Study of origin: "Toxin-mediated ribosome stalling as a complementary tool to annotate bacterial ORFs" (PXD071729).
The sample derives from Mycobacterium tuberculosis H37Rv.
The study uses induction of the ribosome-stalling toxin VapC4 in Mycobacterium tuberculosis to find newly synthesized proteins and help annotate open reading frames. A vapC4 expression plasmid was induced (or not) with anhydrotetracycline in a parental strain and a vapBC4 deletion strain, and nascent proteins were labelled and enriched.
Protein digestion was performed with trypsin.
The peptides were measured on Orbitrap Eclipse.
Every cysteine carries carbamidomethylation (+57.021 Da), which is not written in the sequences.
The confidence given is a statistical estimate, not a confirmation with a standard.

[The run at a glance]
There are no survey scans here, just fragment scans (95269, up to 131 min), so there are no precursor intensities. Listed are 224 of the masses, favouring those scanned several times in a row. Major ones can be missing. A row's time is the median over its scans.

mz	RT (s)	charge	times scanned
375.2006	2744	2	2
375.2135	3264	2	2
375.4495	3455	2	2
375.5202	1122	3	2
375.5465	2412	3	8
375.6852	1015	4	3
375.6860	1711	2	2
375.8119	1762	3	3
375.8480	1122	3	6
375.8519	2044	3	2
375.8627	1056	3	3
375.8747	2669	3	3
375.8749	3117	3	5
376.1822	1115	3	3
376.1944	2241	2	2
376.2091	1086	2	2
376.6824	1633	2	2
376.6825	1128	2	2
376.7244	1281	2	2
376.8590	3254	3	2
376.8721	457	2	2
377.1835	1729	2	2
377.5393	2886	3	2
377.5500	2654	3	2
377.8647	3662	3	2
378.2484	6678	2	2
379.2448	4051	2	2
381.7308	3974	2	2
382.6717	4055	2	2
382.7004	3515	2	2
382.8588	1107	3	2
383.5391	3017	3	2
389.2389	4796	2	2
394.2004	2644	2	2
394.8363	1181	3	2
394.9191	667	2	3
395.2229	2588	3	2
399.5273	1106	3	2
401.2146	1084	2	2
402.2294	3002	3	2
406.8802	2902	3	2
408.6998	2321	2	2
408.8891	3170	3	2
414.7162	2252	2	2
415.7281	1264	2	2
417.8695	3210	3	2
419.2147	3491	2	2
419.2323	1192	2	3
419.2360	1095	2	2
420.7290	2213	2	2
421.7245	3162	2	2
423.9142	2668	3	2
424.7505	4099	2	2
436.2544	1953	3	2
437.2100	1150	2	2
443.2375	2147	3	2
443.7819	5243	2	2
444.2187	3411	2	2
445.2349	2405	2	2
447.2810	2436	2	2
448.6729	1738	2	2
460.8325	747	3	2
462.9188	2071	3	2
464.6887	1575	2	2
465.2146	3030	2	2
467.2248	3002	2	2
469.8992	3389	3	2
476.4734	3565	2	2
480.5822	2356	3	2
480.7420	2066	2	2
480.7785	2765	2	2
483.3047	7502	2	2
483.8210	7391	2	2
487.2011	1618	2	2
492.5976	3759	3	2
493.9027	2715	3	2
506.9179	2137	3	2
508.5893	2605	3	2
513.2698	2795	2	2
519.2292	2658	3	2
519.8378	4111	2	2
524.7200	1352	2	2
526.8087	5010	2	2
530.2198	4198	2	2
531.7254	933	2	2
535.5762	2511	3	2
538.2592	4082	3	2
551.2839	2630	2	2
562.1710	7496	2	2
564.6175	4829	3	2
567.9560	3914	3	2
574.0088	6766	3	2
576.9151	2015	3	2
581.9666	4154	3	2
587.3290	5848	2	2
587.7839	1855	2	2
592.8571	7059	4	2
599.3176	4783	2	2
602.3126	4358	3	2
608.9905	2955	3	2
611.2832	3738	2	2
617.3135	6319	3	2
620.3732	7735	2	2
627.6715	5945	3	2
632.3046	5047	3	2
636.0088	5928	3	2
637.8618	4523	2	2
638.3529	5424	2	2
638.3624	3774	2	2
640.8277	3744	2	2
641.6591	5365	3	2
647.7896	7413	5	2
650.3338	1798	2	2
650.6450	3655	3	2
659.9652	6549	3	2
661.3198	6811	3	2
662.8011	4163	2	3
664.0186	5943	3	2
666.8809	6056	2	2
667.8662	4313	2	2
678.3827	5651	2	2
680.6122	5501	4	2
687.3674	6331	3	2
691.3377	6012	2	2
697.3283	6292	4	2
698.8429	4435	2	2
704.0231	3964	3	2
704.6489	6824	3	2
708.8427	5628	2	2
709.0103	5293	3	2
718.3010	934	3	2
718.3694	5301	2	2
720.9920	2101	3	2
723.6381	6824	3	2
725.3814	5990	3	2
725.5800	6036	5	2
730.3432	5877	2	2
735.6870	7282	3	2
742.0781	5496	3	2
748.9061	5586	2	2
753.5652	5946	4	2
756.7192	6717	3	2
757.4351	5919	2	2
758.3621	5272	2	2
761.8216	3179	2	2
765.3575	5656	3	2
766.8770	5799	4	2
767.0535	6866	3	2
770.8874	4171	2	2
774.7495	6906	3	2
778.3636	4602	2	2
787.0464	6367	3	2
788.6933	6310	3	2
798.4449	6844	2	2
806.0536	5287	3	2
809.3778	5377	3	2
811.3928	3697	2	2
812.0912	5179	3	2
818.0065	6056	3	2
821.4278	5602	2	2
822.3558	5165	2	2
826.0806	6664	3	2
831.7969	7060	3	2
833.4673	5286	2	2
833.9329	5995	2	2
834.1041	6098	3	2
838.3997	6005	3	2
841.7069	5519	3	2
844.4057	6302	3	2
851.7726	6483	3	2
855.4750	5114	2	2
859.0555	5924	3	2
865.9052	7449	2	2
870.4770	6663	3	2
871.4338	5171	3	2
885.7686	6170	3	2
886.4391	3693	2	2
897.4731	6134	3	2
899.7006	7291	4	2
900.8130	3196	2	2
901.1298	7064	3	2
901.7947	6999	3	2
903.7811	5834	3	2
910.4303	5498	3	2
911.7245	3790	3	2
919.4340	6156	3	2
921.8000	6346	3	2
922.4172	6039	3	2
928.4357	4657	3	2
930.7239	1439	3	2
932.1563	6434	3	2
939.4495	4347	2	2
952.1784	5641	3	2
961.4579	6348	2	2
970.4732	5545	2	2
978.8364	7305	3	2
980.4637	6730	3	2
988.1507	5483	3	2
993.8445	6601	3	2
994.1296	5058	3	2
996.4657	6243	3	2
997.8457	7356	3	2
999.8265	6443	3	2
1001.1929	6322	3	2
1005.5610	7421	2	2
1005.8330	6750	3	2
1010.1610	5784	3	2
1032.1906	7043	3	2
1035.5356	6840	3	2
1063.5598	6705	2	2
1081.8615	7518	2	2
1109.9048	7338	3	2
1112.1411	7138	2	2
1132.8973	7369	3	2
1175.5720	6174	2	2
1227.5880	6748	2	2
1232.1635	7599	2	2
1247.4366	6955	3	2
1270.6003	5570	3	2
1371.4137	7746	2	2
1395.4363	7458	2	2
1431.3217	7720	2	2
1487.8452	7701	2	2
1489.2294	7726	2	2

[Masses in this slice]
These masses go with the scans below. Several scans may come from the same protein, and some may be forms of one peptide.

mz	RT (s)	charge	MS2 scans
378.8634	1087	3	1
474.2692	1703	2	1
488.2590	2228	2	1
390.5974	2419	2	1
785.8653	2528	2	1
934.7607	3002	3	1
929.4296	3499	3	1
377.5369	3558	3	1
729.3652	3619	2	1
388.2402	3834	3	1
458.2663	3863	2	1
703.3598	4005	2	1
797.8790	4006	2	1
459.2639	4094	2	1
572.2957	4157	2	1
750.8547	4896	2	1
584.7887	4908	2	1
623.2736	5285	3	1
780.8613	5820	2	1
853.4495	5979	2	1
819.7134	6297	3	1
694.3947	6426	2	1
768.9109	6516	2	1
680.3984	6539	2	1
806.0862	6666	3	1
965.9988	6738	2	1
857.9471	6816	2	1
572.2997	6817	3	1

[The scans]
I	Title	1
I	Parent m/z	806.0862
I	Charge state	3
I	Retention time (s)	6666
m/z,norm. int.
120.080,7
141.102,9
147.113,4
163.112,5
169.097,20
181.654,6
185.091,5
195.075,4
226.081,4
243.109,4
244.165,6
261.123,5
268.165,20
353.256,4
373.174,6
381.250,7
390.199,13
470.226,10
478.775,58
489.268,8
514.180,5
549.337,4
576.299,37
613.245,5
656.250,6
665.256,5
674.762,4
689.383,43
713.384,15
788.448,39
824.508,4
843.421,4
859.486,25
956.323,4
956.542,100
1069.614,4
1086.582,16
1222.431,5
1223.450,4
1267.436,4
Interpreted peaks: 147.113 is y1+ | 244.165 is y2+ | 713.384 is y7+ | 1086.582 is y10+ | 243.109 is b2+ | 226.081 is b2-NH3+
Top candidate: NQPLGWYTQGLAPYLPGLSDPK via the M+1 peak
Reliability: 0.60
Protein: Protein Rv0740 (Rv0740, O53803), if the peptide is right

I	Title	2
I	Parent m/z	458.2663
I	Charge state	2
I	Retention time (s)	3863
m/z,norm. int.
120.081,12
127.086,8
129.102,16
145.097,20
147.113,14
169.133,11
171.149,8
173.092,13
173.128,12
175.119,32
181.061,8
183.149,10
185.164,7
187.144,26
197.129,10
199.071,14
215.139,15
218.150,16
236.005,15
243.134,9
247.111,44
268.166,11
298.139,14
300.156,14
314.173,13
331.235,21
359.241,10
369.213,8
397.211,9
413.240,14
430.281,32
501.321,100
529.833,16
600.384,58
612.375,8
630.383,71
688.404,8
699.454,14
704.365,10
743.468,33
Interpreted peaks: 175.119 is y1+ | 359.241 is y3+ | 430.281 is y4+ | 501.321 is y5+ | 600.384 is y6+ | 699.454 is y7+ | 199.071 is b2-H2O+ | 298.139 is b3-H2O+ | 397.211 is b4-H2O+
Top candidate: ESVVAALAR
Reliability: 0.99
Protein: Probable aminotransferase Rv1178 (Rv1178, O50434)

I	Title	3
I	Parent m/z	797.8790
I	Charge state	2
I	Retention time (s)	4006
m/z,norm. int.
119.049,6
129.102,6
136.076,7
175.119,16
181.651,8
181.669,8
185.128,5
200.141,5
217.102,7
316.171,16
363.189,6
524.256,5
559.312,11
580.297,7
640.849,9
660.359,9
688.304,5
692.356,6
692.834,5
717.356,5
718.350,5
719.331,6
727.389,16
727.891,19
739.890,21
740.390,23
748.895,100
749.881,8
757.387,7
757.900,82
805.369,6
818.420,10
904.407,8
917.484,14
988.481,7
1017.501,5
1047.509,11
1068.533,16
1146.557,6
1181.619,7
Interpreted peaks: none
Top candidate: unidentified

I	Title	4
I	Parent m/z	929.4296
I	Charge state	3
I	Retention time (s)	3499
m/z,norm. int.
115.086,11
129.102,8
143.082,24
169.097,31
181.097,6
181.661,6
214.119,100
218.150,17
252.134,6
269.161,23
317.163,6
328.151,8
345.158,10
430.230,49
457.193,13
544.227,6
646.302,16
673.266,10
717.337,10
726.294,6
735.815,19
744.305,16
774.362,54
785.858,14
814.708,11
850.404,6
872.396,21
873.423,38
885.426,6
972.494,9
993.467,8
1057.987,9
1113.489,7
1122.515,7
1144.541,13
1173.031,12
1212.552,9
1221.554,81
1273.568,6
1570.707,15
Interpreted peaks: 218.150 is y2+ | 430.230 is y4+ | 646.302 is y6+ | 717.337 is y7+ | 774.362 is y8+ | 873.423 is y9+ | 972.494 is y10+ | 1144.541 is y12+ | 1273.568 is y13+ | 1570.707 is y16+ | 785.858 is y16++ | 885.426 is y18++ | 993.467 is y20++ | 1057.987 is y21++ | 1122.515 is y22++ | 1173.031 is y23++ | 1221.554 is y24++ | 143.082 is b2+ | 214.119 is b3+ | 345.158 is b4+ | 129.102 is y1-H2O+ | 1113.489 is y22-H2O++ | 1212.552 is y24-H2O++ | 115.086 is a2+ | 317.163 is a4+ | 169.097 is internal-PA | 328.151 is internal-PTE | 457.193 is internal-PTEE | 673.266 is internal-PTEESE
Top candidate: AAAMPTEESEAKPAEEGDVVGASEPDAK
Reliability: 0.99
Protein: Large ribosomal subunit protein bL17 (rplQ, P9WHD3)

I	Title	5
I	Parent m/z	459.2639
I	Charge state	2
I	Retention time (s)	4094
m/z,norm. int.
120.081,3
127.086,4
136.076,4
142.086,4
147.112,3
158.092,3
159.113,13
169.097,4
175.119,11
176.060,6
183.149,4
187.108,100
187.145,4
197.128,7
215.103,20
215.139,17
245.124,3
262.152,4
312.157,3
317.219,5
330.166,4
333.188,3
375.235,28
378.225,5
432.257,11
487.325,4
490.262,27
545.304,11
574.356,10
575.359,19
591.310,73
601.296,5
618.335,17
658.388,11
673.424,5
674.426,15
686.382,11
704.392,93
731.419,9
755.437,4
Interpreted peaks: 175.119 is y1+ | 333.188 is y3+ | 432.257 is y4+ | 618.335 is y5+ | 731.419 is y6+ | 187.108 is b2+ | 686.382 is b6+ | 158.092 is y1-NH3+ | 169.097 is b2-H2O+ | 159.113 is a2+ | 658.388 is a6+
Top candidate: SVIWVTGR
Reliability: 0.99
Protein: Conserved protein (Rv3256c, O05899)
Likely co-fragmented peptide: DVLTDLSR, charge 2, m/z 459.75; its peaks: 215.103 is b2+ | 262.152 is y2+ | 375.235 is y3+ | 490.262 is y4+ | 591.310 is y5+ | 704.392 is y6+

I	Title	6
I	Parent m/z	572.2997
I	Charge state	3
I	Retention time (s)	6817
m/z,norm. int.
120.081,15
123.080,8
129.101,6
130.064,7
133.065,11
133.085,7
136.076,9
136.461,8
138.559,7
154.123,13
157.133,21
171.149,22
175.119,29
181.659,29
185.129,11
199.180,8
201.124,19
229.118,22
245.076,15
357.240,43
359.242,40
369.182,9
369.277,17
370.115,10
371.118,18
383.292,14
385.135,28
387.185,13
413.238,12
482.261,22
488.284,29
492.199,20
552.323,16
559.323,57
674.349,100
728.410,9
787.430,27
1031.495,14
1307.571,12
Interpreted peaks: 175.119 is y1+ | 359.242 is y3+ | 488.284 is y4+ | 559.323 is y5+ | 674.349 is y6+ | 787.430 is y7+ | 1031.495 is y9+ | 229.118 is b2+ | 413.238 is b4+ | 482.261 is b5-H2O+ | 201.124 is a2+ | 157.133 is internal-LA-CO | 185.129 is internal-LA | 245.076 is internal-DE | 387.185 is internal-DLAS
Top candidate: IDLASLADELDAEALR
Reliability: 0.99
Protein: Conserved protein (Rv3256c, O05899)

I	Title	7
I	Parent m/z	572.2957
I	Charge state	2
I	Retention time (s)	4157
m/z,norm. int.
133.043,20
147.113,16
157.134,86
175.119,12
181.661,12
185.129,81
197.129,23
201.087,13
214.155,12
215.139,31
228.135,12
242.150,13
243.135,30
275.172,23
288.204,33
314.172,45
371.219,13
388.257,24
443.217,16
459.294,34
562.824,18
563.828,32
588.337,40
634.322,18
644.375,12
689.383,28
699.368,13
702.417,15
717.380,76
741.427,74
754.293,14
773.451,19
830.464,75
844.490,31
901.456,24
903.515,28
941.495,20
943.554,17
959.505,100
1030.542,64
Interpreted peaks: 175.119 is y1+ | 288.204 is y2+ | 644.375 is y6+ | 741.427 is y7+ | 371.219 is y7++ | 901.456 is y8+ | 243.135 is b2+ | 215.139 is a2+ | 242.150 is internal-AGL | 133.043 is immonium C(cam)
Top candidate: LECPAGLDLR
Reliability: 0.99
Protein: Protein Rv0740 (Rv0740, O53803)
Likely co-fragmented peptide: LAELEEALQK, charge 2, m/z 572.32; its peaks: 147.113 is y1+ | 185.129 is b2+ | 275.172 is y2+ | 314.172 is b3+ | 388.257 is y3+ | 459.294 is y4+ | 588.337 is y5+ | 717.380 is y6+ | 830.464 is y7+ | 959.505 is y8+ | 1030.542 is y9+

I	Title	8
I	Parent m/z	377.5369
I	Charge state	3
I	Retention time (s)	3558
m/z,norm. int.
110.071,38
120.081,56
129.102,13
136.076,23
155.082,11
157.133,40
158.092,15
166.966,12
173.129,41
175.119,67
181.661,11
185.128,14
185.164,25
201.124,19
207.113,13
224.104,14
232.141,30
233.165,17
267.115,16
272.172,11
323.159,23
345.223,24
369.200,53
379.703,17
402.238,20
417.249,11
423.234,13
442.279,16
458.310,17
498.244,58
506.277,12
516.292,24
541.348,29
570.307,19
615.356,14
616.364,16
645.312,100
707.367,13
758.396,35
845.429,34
Interpreted peaks: 175.119 is y1+ | 232.141 is y2+ | 369.200 is y3+ | 498.244 is y4+ | 645.312 is y5+ | 323.159 is y5++ | 758.396 is y6+ | 379.703 is y6++ | 845.429 is y7+ | 185.128 is b2+ | 158.092 is y1-NH3+ | 615.356 is b6-H2O+ | 157.133 is a2+ | 173.129 is internal-SL-CO | 201.124 is internal-SL | 110.071 is immonium H | 120.081 is immonium F
Top candidate: LATSLFEHGR
Reliability: 0.99
Protein: Large ribosomal subunit protein bL17 (rplQ, P9WHD3)

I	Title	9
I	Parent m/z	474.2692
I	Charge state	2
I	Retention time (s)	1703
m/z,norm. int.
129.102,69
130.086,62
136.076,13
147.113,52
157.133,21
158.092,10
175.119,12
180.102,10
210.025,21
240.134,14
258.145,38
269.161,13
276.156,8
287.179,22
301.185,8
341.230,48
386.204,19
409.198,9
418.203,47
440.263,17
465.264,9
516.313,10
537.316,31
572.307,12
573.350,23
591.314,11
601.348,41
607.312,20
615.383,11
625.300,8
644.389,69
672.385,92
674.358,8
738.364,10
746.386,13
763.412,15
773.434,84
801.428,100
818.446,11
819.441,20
Interpreted peaks: 147.113 is y1+ | 276.156 is y2+ | 607.312 is y5+ | 763.412 is y6+ | 341.230 is b3+ | 601.348 is b5+ | 672.385 is b6+ | 801.428 is b7+ | 129.102 is y1-H2O+ | 130.086 is y1-NH3+ | 258.145 is y2-H2O+ | 746.386 is y6-NH3+ | 157.133 is a2+ | 573.350 is a5+ | 644.389 is a6+ | 773.434 is a7+ | 465.264 is parent-H2O++ | 136.076 is immonium Y
Top candidate: ALRPYAEK
Reliability: 0.99
Protein: Large ribosomal subunit protein bL17 (rplQ, P9WHD3)

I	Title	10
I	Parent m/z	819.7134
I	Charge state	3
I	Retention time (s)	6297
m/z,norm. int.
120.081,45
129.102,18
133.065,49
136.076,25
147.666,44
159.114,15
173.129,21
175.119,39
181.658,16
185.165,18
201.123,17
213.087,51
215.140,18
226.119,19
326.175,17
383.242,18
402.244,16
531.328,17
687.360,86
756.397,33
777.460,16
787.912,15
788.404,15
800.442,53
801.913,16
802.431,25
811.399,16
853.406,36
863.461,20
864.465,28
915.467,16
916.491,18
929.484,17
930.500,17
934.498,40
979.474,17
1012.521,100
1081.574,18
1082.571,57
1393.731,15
Interpreted peaks: 175.119 is y1+ | 687.360 is y5+ | 800.442 is y6+ | 915.467 is y7+ | 1012.521 is y8+ | 226.119 is b3-H2O+ | 159.114 is a2+ | 120.081 is immonium F | 136.076 is immonium Y
Top candidate: SVGCSAYENDFTLPDIPTQWR via the M+1 peak
Reliability: 0.90
Protein: Protein Rv0740 (Rv0740, O53803)

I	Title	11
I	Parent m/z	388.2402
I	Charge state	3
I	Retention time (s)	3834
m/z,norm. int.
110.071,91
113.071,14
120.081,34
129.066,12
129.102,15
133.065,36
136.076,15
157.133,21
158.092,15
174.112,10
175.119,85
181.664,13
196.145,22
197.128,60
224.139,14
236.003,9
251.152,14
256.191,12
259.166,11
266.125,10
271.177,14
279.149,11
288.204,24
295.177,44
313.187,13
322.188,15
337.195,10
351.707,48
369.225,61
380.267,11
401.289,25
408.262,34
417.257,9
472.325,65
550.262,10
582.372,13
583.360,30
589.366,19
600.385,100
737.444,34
Interpreted peaks: 175.119 is y1+ | 288.204 is y2+ | 401.289 is y3+ | 472.325 is y4+ | 600.385 is y5+ | 737.444 is y6+ | 369.225 is y6++ | 313.187 is b3+ | 158.092 is y1-NH3+ | 271.177 is y2-NH3+ | 583.360 is y5-NH3+ | 417.257 is y7-NH3++ | 224.139 is b2-H2O+ | 295.177 is b3-H2O+ | 408.262 is b4-H2O+ | 337.195 is b6-H2O++ | 251.152 is internal-LH | 266.125 is internal-HQ | 322.188 is internal-ALH | 110.071 is immonium H
Top candidate: QLALHQALIR
Reliability: 0.99
Protein: Glutamate--tRNA ligase (gltX, P9WFV9)

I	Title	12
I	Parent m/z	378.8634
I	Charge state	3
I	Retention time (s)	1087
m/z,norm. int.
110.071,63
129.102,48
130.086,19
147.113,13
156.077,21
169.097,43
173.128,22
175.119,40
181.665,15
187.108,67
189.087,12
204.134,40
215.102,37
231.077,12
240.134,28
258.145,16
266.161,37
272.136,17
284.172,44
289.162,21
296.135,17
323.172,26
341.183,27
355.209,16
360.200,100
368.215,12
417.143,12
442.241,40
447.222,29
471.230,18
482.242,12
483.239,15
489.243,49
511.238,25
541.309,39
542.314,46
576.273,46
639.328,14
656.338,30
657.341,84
Interpreted peaks: 175.119 is y1+ | 289.162 is y2+ | 360.200 is y3+ | 489.243 is y4+ | 576.273 is y5+ | 258.145 is b2+ | 272.136 is y2-NH3+ | 471.230 is y4-H2O+ | 240.134 is b2-H2O+ | 341.183 is b3-H2O+
Top candidate: EKTVTSEANR
Reliability: 0.99
Protein: Large ribosomal subunit protein bL17 (rplQ, P9WHD3)
Likely co-fragmented peptide: VDVSAHK, charge 2, m/z 378.21; its peaks: 147.113 is y1+ | 215.102 is b2+ | 284.172 is y2+ | 355.209 is y3+ | 442.241 is y4+ | 541.309 is y5+ | 656.338 is y6+

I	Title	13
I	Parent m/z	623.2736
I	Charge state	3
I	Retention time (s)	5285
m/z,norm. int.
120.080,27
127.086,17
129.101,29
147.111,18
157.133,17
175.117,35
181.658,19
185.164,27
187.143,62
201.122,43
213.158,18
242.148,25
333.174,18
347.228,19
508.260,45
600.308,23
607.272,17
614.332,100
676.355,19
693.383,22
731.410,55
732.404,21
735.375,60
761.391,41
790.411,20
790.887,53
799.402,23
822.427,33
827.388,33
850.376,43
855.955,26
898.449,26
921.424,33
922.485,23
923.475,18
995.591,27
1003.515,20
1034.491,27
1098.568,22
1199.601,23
Interpreted peaks: none
Top candidate: not identified

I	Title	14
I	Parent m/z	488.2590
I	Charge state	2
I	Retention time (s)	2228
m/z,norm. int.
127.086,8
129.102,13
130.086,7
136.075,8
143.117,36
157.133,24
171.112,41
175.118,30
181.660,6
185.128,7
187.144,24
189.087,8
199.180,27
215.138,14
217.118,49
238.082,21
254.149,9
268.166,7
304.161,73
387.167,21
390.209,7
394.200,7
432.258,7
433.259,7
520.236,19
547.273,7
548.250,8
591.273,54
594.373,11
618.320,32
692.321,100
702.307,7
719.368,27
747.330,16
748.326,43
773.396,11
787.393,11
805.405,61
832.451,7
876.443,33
Interpreted peaks: 175.118 is y1+ | 304.161 is y2+ | 520.236 is y4+ | 591.273 is y5+ | 692.321 is y6+ | 805.405 is y7+ | 876.443 is y8+ | 171.112 is b2+ | 787.393 is y7-H2O+ | 394.200 is y7-H2O++ | 143.117 is a2+ | 157.133 is internal-AL-CO | 185.128 is internal-AL | 187.144 is internal-LT-CO | 215.138 is internal-LT
Top candidate: VALTATDER
Reliability: 0.99
Protein: Probable aminotransferase Rv1178 (Rv1178, O50434)

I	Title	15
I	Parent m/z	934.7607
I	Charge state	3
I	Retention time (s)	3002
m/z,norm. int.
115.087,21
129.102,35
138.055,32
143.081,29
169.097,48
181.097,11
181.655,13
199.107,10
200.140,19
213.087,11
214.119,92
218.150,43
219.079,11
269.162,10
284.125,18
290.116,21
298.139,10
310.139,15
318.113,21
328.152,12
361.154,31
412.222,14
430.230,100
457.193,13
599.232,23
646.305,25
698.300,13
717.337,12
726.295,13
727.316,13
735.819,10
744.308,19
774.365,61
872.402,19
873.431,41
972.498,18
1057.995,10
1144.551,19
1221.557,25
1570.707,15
Compared with scan 4, this peptide measures about 15.99 Da heavier. Recurring here: scan 4's y7+, y8+, y9+, y10+, y12+, y16+, y21++ and y24++. Moved by the same mass: scan 4's b4+ to 361.154.
Interpreted peaks: 218.150 is y2+ | 430.230 is y4+ | 646.305 is y6+ | 717.337 is y7+ | 774.365 is y8+ | 873.431 is y9+ | 972.498 is y10+ | 1144.551 is y12+ | 1570.707 is y16+ | 1057.995 is y21++ | 1221.557 is y24++ | 143.081 is b2+ | 214.119 is b3+ | 361.154 is b4+ | 129.102 is y1-H2O+ | 200.140 is y2-H2O+ | 412.222 is y4-H2O+ | 115.087 is a2+ | 169.097 is internal-PA | 181.097 is internal-PT-H2O | 199.107 is internal-PT | 213.087 is internal-PD | 219.079 is internal-AM[Oxidation] | 284.125 is internal-PDA | 290.116 is internal-AAM[Oxidation] | 298.139 is internal-PAE | 310.139 is internal-PTE-H2O | 328.152 is internal-PTE | 457.193 is internal-PTEE | 599.232 is internal-PAEEGD
Top candidate: AAAM[Oxidation]PTEESEAKPAEEGDVVGASEPDAK
Reliability: 0.90
Protein: Large ribosomal subunit protein bL17 (rplQ, P9WHD3)

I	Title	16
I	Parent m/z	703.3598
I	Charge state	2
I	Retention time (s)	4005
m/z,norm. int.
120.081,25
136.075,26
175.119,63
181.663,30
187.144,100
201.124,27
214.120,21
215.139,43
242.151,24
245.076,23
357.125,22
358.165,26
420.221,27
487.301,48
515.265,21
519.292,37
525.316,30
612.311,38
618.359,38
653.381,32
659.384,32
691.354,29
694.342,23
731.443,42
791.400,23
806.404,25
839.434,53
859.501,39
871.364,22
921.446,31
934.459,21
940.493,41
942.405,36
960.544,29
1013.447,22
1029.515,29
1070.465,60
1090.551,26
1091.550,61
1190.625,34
Interpreted peaks: 175.119 is y1+ | 420.221 is y4+ | 519.292 is y5+ | 618.359 is y6+ | 731.443 is y7+ | 859.501 is y8+ | 960.544 is y9+ | 357.125 is b3-H2O+
Top candidate: EMNATQLVVGTSR
Reliability: 0.99
Protein: Sensor protein KdpD (kdpD, P9WGL3)

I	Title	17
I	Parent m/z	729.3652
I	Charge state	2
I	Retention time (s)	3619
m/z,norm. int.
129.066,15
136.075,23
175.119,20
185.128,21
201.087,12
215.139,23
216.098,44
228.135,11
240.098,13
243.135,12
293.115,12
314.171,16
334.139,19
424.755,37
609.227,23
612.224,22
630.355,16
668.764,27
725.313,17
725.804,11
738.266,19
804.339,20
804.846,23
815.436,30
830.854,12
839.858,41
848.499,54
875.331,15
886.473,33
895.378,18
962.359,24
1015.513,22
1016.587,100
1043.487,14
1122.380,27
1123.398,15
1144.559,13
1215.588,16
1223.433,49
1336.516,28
Interpreted peaks: 175.119 is y1+ | 630.355 is y6+ | 815.436 is y8+ | 886.473 is y9+ | 1015.513 is y10+ | 1144.559 is y11+ | 1215.588 is y12+ | 243.135 is b2+ | 314.171 is b3+ | 215.139 is a2+
Top candidate: ELAEEAGQAEAIAR
Reliability: 0.98
Protein: Sensor protein KdpD (kdpD, P9WGL3)

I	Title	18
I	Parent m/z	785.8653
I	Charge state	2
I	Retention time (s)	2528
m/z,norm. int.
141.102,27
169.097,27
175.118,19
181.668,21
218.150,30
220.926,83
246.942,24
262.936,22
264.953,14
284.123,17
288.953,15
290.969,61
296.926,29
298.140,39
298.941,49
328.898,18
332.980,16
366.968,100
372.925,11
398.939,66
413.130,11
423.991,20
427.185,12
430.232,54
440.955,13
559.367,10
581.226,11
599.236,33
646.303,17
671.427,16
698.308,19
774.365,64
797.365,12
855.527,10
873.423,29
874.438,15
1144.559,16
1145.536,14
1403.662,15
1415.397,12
Relative to scan 4, this peptide measures about 1215.55 Da lighter. Shared peaks include scan 4's y2+, y4+, y6+, y8+, y9+ and y12+.
Interpreted peaks: 218.150 is y2+ | 430.232 is y4+ | 646.303 is y6+ | 774.365 is y8+ | 873.423 is y9+ | 1144.559 is y12+ | 169.097 is b2+ | 298.140 is b3+ | 427.185 is b4+ | 599.236 is b6+ | 698.308 is b7+ | 797.365 is b8+ | 581.226 is b6-H2O+ | 141.102 is a2+ | 284.123 is internal-PDA
Top candidate: PAEEGDVVGASEPDAK
Reliability: 0.99
Protein: Large ribosomal subunit protein bL17 (rplQ, P9WHD3)

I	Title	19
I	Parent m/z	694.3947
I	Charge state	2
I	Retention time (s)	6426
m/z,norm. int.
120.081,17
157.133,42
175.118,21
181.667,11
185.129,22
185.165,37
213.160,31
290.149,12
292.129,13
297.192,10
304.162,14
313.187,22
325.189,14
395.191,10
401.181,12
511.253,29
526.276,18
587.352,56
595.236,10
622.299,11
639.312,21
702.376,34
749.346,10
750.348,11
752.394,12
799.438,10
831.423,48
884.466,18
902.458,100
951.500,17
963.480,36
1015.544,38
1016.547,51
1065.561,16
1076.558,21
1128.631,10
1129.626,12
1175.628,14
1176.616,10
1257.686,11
Interpreted peaks: 963.480 is y8+ | 1076.558 is y9+ | 1175.628 is y10+ | 213.160 is b2+ | 702.376 is y5-H2O+ | 1257.686 is y11-NH3+ | 185.165 is a2+
Top candidate: IVVLGDAW[Dioxidation]ELLK
Reliability: 0.35
Protein: Glutamate--tRNA ligase (gltX, P9WFV9), if the peptide is right

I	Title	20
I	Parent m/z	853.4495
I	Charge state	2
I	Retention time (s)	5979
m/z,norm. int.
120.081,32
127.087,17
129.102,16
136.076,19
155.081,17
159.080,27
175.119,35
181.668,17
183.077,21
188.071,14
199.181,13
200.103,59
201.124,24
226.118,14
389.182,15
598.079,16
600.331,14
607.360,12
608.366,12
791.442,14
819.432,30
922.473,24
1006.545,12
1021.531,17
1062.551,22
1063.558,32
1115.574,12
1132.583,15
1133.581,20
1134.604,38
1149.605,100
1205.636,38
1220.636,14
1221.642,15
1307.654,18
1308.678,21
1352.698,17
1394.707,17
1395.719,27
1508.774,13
Interpreted peaks: 175.119 is y1+ | 607.360 is y5+ | 819.432 is y7+ | 1062.551 is y10+ | 1133.581 is y11+ | 155.081 is b2+ | 1115.574 is y11-H2O+ | 127.087 is a2+ | 120.081 is immonium F
Top candidate: GPVTFAAGSVPDFALTR
Reliability: 0.90
Protein: Glutamate--tRNA ligase (gltX, P9WFV9)
Likely co-fragmented peptide: AQISSAPNFGFELAVR, charge 2, m/z 853.95; its peaks: 200.103 is b2+ | 791.442 is y7+ | 1149.605 is y10+ | 1220.636 is y11+ | 1394.707 is y13+

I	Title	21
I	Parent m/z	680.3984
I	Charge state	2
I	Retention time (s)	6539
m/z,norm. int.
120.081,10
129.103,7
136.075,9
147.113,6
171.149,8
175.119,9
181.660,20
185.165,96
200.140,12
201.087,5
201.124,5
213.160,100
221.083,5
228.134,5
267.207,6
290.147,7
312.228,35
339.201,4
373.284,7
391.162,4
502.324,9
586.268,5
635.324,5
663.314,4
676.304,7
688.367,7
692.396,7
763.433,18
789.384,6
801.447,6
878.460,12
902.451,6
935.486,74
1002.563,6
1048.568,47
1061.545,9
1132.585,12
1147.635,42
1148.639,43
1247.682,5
Interpreted peaks: 147.113 is y1+ | 373.284 is y3+ | 502.324 is y4+ | 692.396 is y5+ | 763.433 is y6+ | 878.460 is y7+ | 935.486 is y8+ | 1048.568 is y9+ | 1147.635 is y10+ | 213.160 is b2+ | 312.228 is b3+ | 129.103 is y1-H2O+ | 185.165 is a2+ | 391.162 is internal-AW[Trp->Kynurenin]E | 1148.639 is y10+ M+1
Top candidate: IVVLGDAW[Trp->Kynurenin]ELLK
Reliability: 0.90
Protein: Glutamate--tRNA ligase (gltX, P9WFV9)

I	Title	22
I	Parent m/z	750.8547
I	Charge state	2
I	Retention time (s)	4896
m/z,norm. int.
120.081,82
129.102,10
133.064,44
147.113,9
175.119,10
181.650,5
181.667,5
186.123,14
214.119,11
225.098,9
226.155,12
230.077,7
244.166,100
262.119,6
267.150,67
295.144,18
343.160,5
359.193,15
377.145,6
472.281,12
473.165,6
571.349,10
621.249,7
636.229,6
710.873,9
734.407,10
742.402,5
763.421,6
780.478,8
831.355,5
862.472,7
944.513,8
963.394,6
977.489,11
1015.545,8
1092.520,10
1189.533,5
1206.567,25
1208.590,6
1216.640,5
Interpreted peaks: 147.113 is y1+ | 244.166 is y2+ | 359.193 is y3+ | 472.281 is y4+ | 571.349 is y5+ | 734.407 is y6+ | 862.472 is y7+ | 977.489 is y8+ | 1092.520 is y9+ | 1206.567 is y10+ | 295.144 is b2+ | 129.102 is y1-H2O+ | 226.155 is y2-H2O+ | 1189.533 is y10-NH3+ | 267.150 is a2+ | 230.077 is internal-ND | 262.119 is internal-FN | 377.145 is internal-FND | 473.165 is internal-NDDQ | 120.081 is immonium F
Top candidate: FFNDDQYVIDPK
Reliability: 0.99
Protein: Glutamate--tRNA ligase (gltX, P9WFV9)

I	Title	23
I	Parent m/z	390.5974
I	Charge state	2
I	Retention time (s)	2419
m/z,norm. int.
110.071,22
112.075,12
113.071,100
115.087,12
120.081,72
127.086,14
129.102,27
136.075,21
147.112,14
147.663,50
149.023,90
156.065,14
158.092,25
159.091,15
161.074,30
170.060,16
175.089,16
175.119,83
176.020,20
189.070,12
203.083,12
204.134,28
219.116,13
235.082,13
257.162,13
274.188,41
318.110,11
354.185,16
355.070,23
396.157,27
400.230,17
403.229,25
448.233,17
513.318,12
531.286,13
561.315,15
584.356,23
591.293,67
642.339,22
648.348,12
Interpreted peaks: none
Top candidate: unknown

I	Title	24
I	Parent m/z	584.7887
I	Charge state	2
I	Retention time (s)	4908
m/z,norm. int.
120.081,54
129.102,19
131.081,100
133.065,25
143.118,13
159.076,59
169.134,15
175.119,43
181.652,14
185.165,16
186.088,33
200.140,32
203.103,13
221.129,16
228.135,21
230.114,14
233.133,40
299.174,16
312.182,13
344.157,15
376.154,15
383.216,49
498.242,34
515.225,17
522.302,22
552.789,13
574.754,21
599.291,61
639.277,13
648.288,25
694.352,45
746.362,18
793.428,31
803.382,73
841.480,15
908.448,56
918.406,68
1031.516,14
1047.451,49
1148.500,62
Interpreted peaks: 175.119 is y1+ | 522.302 is y4+ | 694.352 is y6+ | 793.428 is y7+ | 908.448 is y8+ | 376.154 is b3+ | 233.133 is a2+ | 552.789 is parent-CH4SO++ | 120.081 is immonium F
Top candidate: M[Oxidation]LDVGDFTVR
Reliability: 0.99
Protein: Glutamate--tRNA ligase (gltX, P9WFV9)
Likely co-fragmented peptide: SAANLFTEDGFTDAHR, charge 3, m/z 584.61; its peaks: 159.076 is b2+ | 230.114 is b3+ | 344.157 is b4+ | 383.216 is y3+ | 498.242 is y4+ | 599.291 is y5+ | 746.362 is y6+ | 803.382 is y7+ | 918.406 is y8+ | 1047.451 is y9+ | 1148.500 is y10+

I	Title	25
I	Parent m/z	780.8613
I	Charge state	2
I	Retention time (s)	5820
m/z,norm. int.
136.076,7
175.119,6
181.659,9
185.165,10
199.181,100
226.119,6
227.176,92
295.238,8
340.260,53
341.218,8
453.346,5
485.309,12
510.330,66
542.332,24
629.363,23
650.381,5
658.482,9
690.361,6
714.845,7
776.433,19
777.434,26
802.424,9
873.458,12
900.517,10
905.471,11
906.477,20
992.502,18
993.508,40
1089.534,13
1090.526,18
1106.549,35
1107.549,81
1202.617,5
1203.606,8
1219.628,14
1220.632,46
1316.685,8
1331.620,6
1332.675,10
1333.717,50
Interpreted peaks: 175.119 is y1+ | 802.424 is y6+ | 873.458 is y7+ | 1331.620 is y11+ | 714.845 is y12++
Top candidate: MPDDDLAWNDLVR via the M+1 peak
Reliability: 0.65
Protein: Glutamate--tRNA ligase (gltX, P9WFV9), if the peptide is right

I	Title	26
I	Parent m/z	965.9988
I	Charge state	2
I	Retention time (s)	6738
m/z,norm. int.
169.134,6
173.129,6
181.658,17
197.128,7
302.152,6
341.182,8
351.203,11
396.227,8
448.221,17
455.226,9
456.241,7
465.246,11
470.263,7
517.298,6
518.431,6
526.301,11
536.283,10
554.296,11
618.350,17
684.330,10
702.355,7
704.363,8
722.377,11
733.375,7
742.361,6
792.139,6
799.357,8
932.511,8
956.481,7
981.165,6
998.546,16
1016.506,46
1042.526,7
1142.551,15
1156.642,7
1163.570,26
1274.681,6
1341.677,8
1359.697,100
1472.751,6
Interpreted peaks: 517.298 is y5+ | 618.350 is y6+ | 733.375 is y7+ | 1016.506 is y9+ | 1163.570 is y10+ | 1359.697 is y12+ | 1341.677 is y12-H2O+ | 554.296 is b7-H2O+ | 169.134 is internal-PV-CO | 197.128 is internal-PV | 742.361 is internal-PVFPWD
Top candidate: GGVSASLPVFPWDTLADAK
Reliability: 0.90
Protein: Probable aminotransferase Rv1178 (Rv1178, O50434)

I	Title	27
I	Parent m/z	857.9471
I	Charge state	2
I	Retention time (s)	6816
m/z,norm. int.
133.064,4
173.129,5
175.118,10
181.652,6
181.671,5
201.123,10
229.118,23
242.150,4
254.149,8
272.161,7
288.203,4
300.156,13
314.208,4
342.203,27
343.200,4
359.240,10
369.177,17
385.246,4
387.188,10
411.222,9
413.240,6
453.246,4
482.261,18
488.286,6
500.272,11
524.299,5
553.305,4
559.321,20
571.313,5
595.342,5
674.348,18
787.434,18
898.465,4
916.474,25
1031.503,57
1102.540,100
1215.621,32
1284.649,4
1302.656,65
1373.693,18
The same neutral mass as scan 6, at another charge and at about the same time. Recurring here: that scan's b4+, y1+, y3+, y4+, y5+, y6+, y7+ and y9+.
Interpreted peaks: 175.118 is y1+ | 288.203 is y2+ | 359.240 is y3+ | 488.286 is y4+ | 559.321 is y5+ | 674.348 is y6+ | 787.434 is y7+ | 916.474 is y8+ | 1031.503 is y9+ | 1102.540 is y10+ | 1215.621 is y11+ | 1302.656 is y12+ | 1373.693 is y13+ | 229.118 is b2+ | 342.203 is b3+ | 413.240 is b4+ | 500.272 is b5+ | 898.465 is y8-H2O+ | 1284.649 is y12-H2O+ | 482.261 is b5-H2O+ | 595.342 is b6-H2O+ | 201.123 is a2+ | 314.208 is a3+ | 385.246 is a4+ | 254.149 is internal-LAS-H2O | 272.161 is internal-LAS | 300.156 is internal-DLA | 343.200 is internal-ASLA | 387.188 is internal-DLAS
Top candidate: IDLASLADELDAEALR
Reliability: 0.99
Protein: Conserved protein (Rv3256c, O05899)

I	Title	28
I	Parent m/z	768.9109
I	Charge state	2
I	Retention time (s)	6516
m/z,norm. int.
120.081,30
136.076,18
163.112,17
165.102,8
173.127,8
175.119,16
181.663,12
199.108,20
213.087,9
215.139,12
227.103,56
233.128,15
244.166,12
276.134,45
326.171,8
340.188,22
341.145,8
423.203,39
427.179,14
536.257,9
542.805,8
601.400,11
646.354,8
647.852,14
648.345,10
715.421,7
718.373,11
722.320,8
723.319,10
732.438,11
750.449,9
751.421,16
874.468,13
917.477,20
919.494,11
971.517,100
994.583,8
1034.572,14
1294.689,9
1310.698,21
Interpreted peaks: 244.166 is y2+ | 646.354 is y6+ | 1034.572 is y9+ | 1294.689 is y11+ | 647.852 is y11++ | 340.188 is b3+ | 215.139 is a2+ | 120.081 is immonium F | 136.076 is immonium Y
Top candidate: LEPYFQISAMLPK
Reliability: 0.90
Protein: Protein Rv0740 (Rv0740, O53803)

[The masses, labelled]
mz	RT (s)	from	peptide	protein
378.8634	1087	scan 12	EKTVTSEANR	rplQ
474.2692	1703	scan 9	ALRPYAEK	rplQ
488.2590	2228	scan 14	VALTATDER	Rv1178
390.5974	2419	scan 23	unassigned	-
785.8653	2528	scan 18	PAEEGDVVGASEPDAK	rplQ
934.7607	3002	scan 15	AAAM[Oxidation]PTEESEAKPAEEGDVVGASEPDAK	rplQ
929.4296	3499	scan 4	AAAMPTEESEAKPAEEGDVVGASEPDAK	rplQ
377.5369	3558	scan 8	LATSLFEHGR	rplQ
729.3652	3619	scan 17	ELAEEAGQAEAIAR	kdpD
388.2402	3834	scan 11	QLALHQALIR	gltX
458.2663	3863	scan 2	ESVVAALAR	Rv1178
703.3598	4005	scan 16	EMNATQLVVGTSR	kdpD
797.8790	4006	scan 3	unassigned	-
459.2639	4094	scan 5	SVIWVTGR	Conserved protein (O05899)
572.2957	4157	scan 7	LECPAGLDLR	Rv0740
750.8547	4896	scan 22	FFNDDQYVIDPK	gltX
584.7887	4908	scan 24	M[Oxidation]LDVGDFTVR	gltX
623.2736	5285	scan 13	unassigned	-
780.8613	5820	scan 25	MPDDDLAWNDLVR via the M+1 peak (uncertain)	gltX, if the peptide is right
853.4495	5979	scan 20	GPVTFAAGSVPDFALTR	gltX
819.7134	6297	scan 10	SVGCSAYENDFTLPDIPTQWR via the M+1 peak	Rv0740
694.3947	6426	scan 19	IVVLGDAW[Dioxidation]ELLK (only a guess)	gltX, if the peptide is right
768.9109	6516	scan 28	LEPYFQISAMLPK	Rv0740
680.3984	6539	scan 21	IVVLGDAW[Trp->Kynurenin]ELLK	gltX
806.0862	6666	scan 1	NQPLGWYTQGLAPYLPGLSDPK via the M+1 peak (uncertain)	Rv0740, if the peptide is right
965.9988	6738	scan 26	GGVSASLPVFPWDTLADAK	Rv1178
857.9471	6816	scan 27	IDLASLADELDAEALR	Conserved protein (O05899)
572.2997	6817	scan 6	IDLASLADELDAEALR	Conserved protein (O05899)

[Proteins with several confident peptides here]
- Scans 2, 14 and 26: 3 peptides of Probable aminotransferase Rv1178 (Rv1178, O50434). These scans cover residues 55-73, 123-131 and 400-408 of its 418 residues.
- Scans 4, 8, 9, 12, 15 and 18: 5 peptides of Large ribosomal subunit protein bL17 (rplQ, P9WHD3). These scans cover residues 24-33, 43-50, 118-127 and 141-168 of its 180 residues.
- Scans 5, 6 and 27: 2 peptides of Conserved protein (Rv3256c, O05899). These scans cover residues 57-64 and 181-196 of its 346 residues.
- Scans 7, 10 and 28: 3 peptides of Protein Rv0740 (Rv0740, O53803). These scans cover residues 19-31, 86-95 and 155-175 of its 202 residues. Scan 1 may belong here too.
- Scans 11, 20, 21, 22 and 24: 5 peptides of Glutamate--tRNA ligase (gltX, P9WFV9). These scans cover residues 173-189, 225-234, 334-343 and 373-396 of its 490 residues. Scans 19 and 25 may belong here too.
- Scans 16 and 17: 2 peptides of Sensor protein KdpD (kdpD, P9WGL3). These scans cover residues 336-348 and 615-628 of its 860 residues.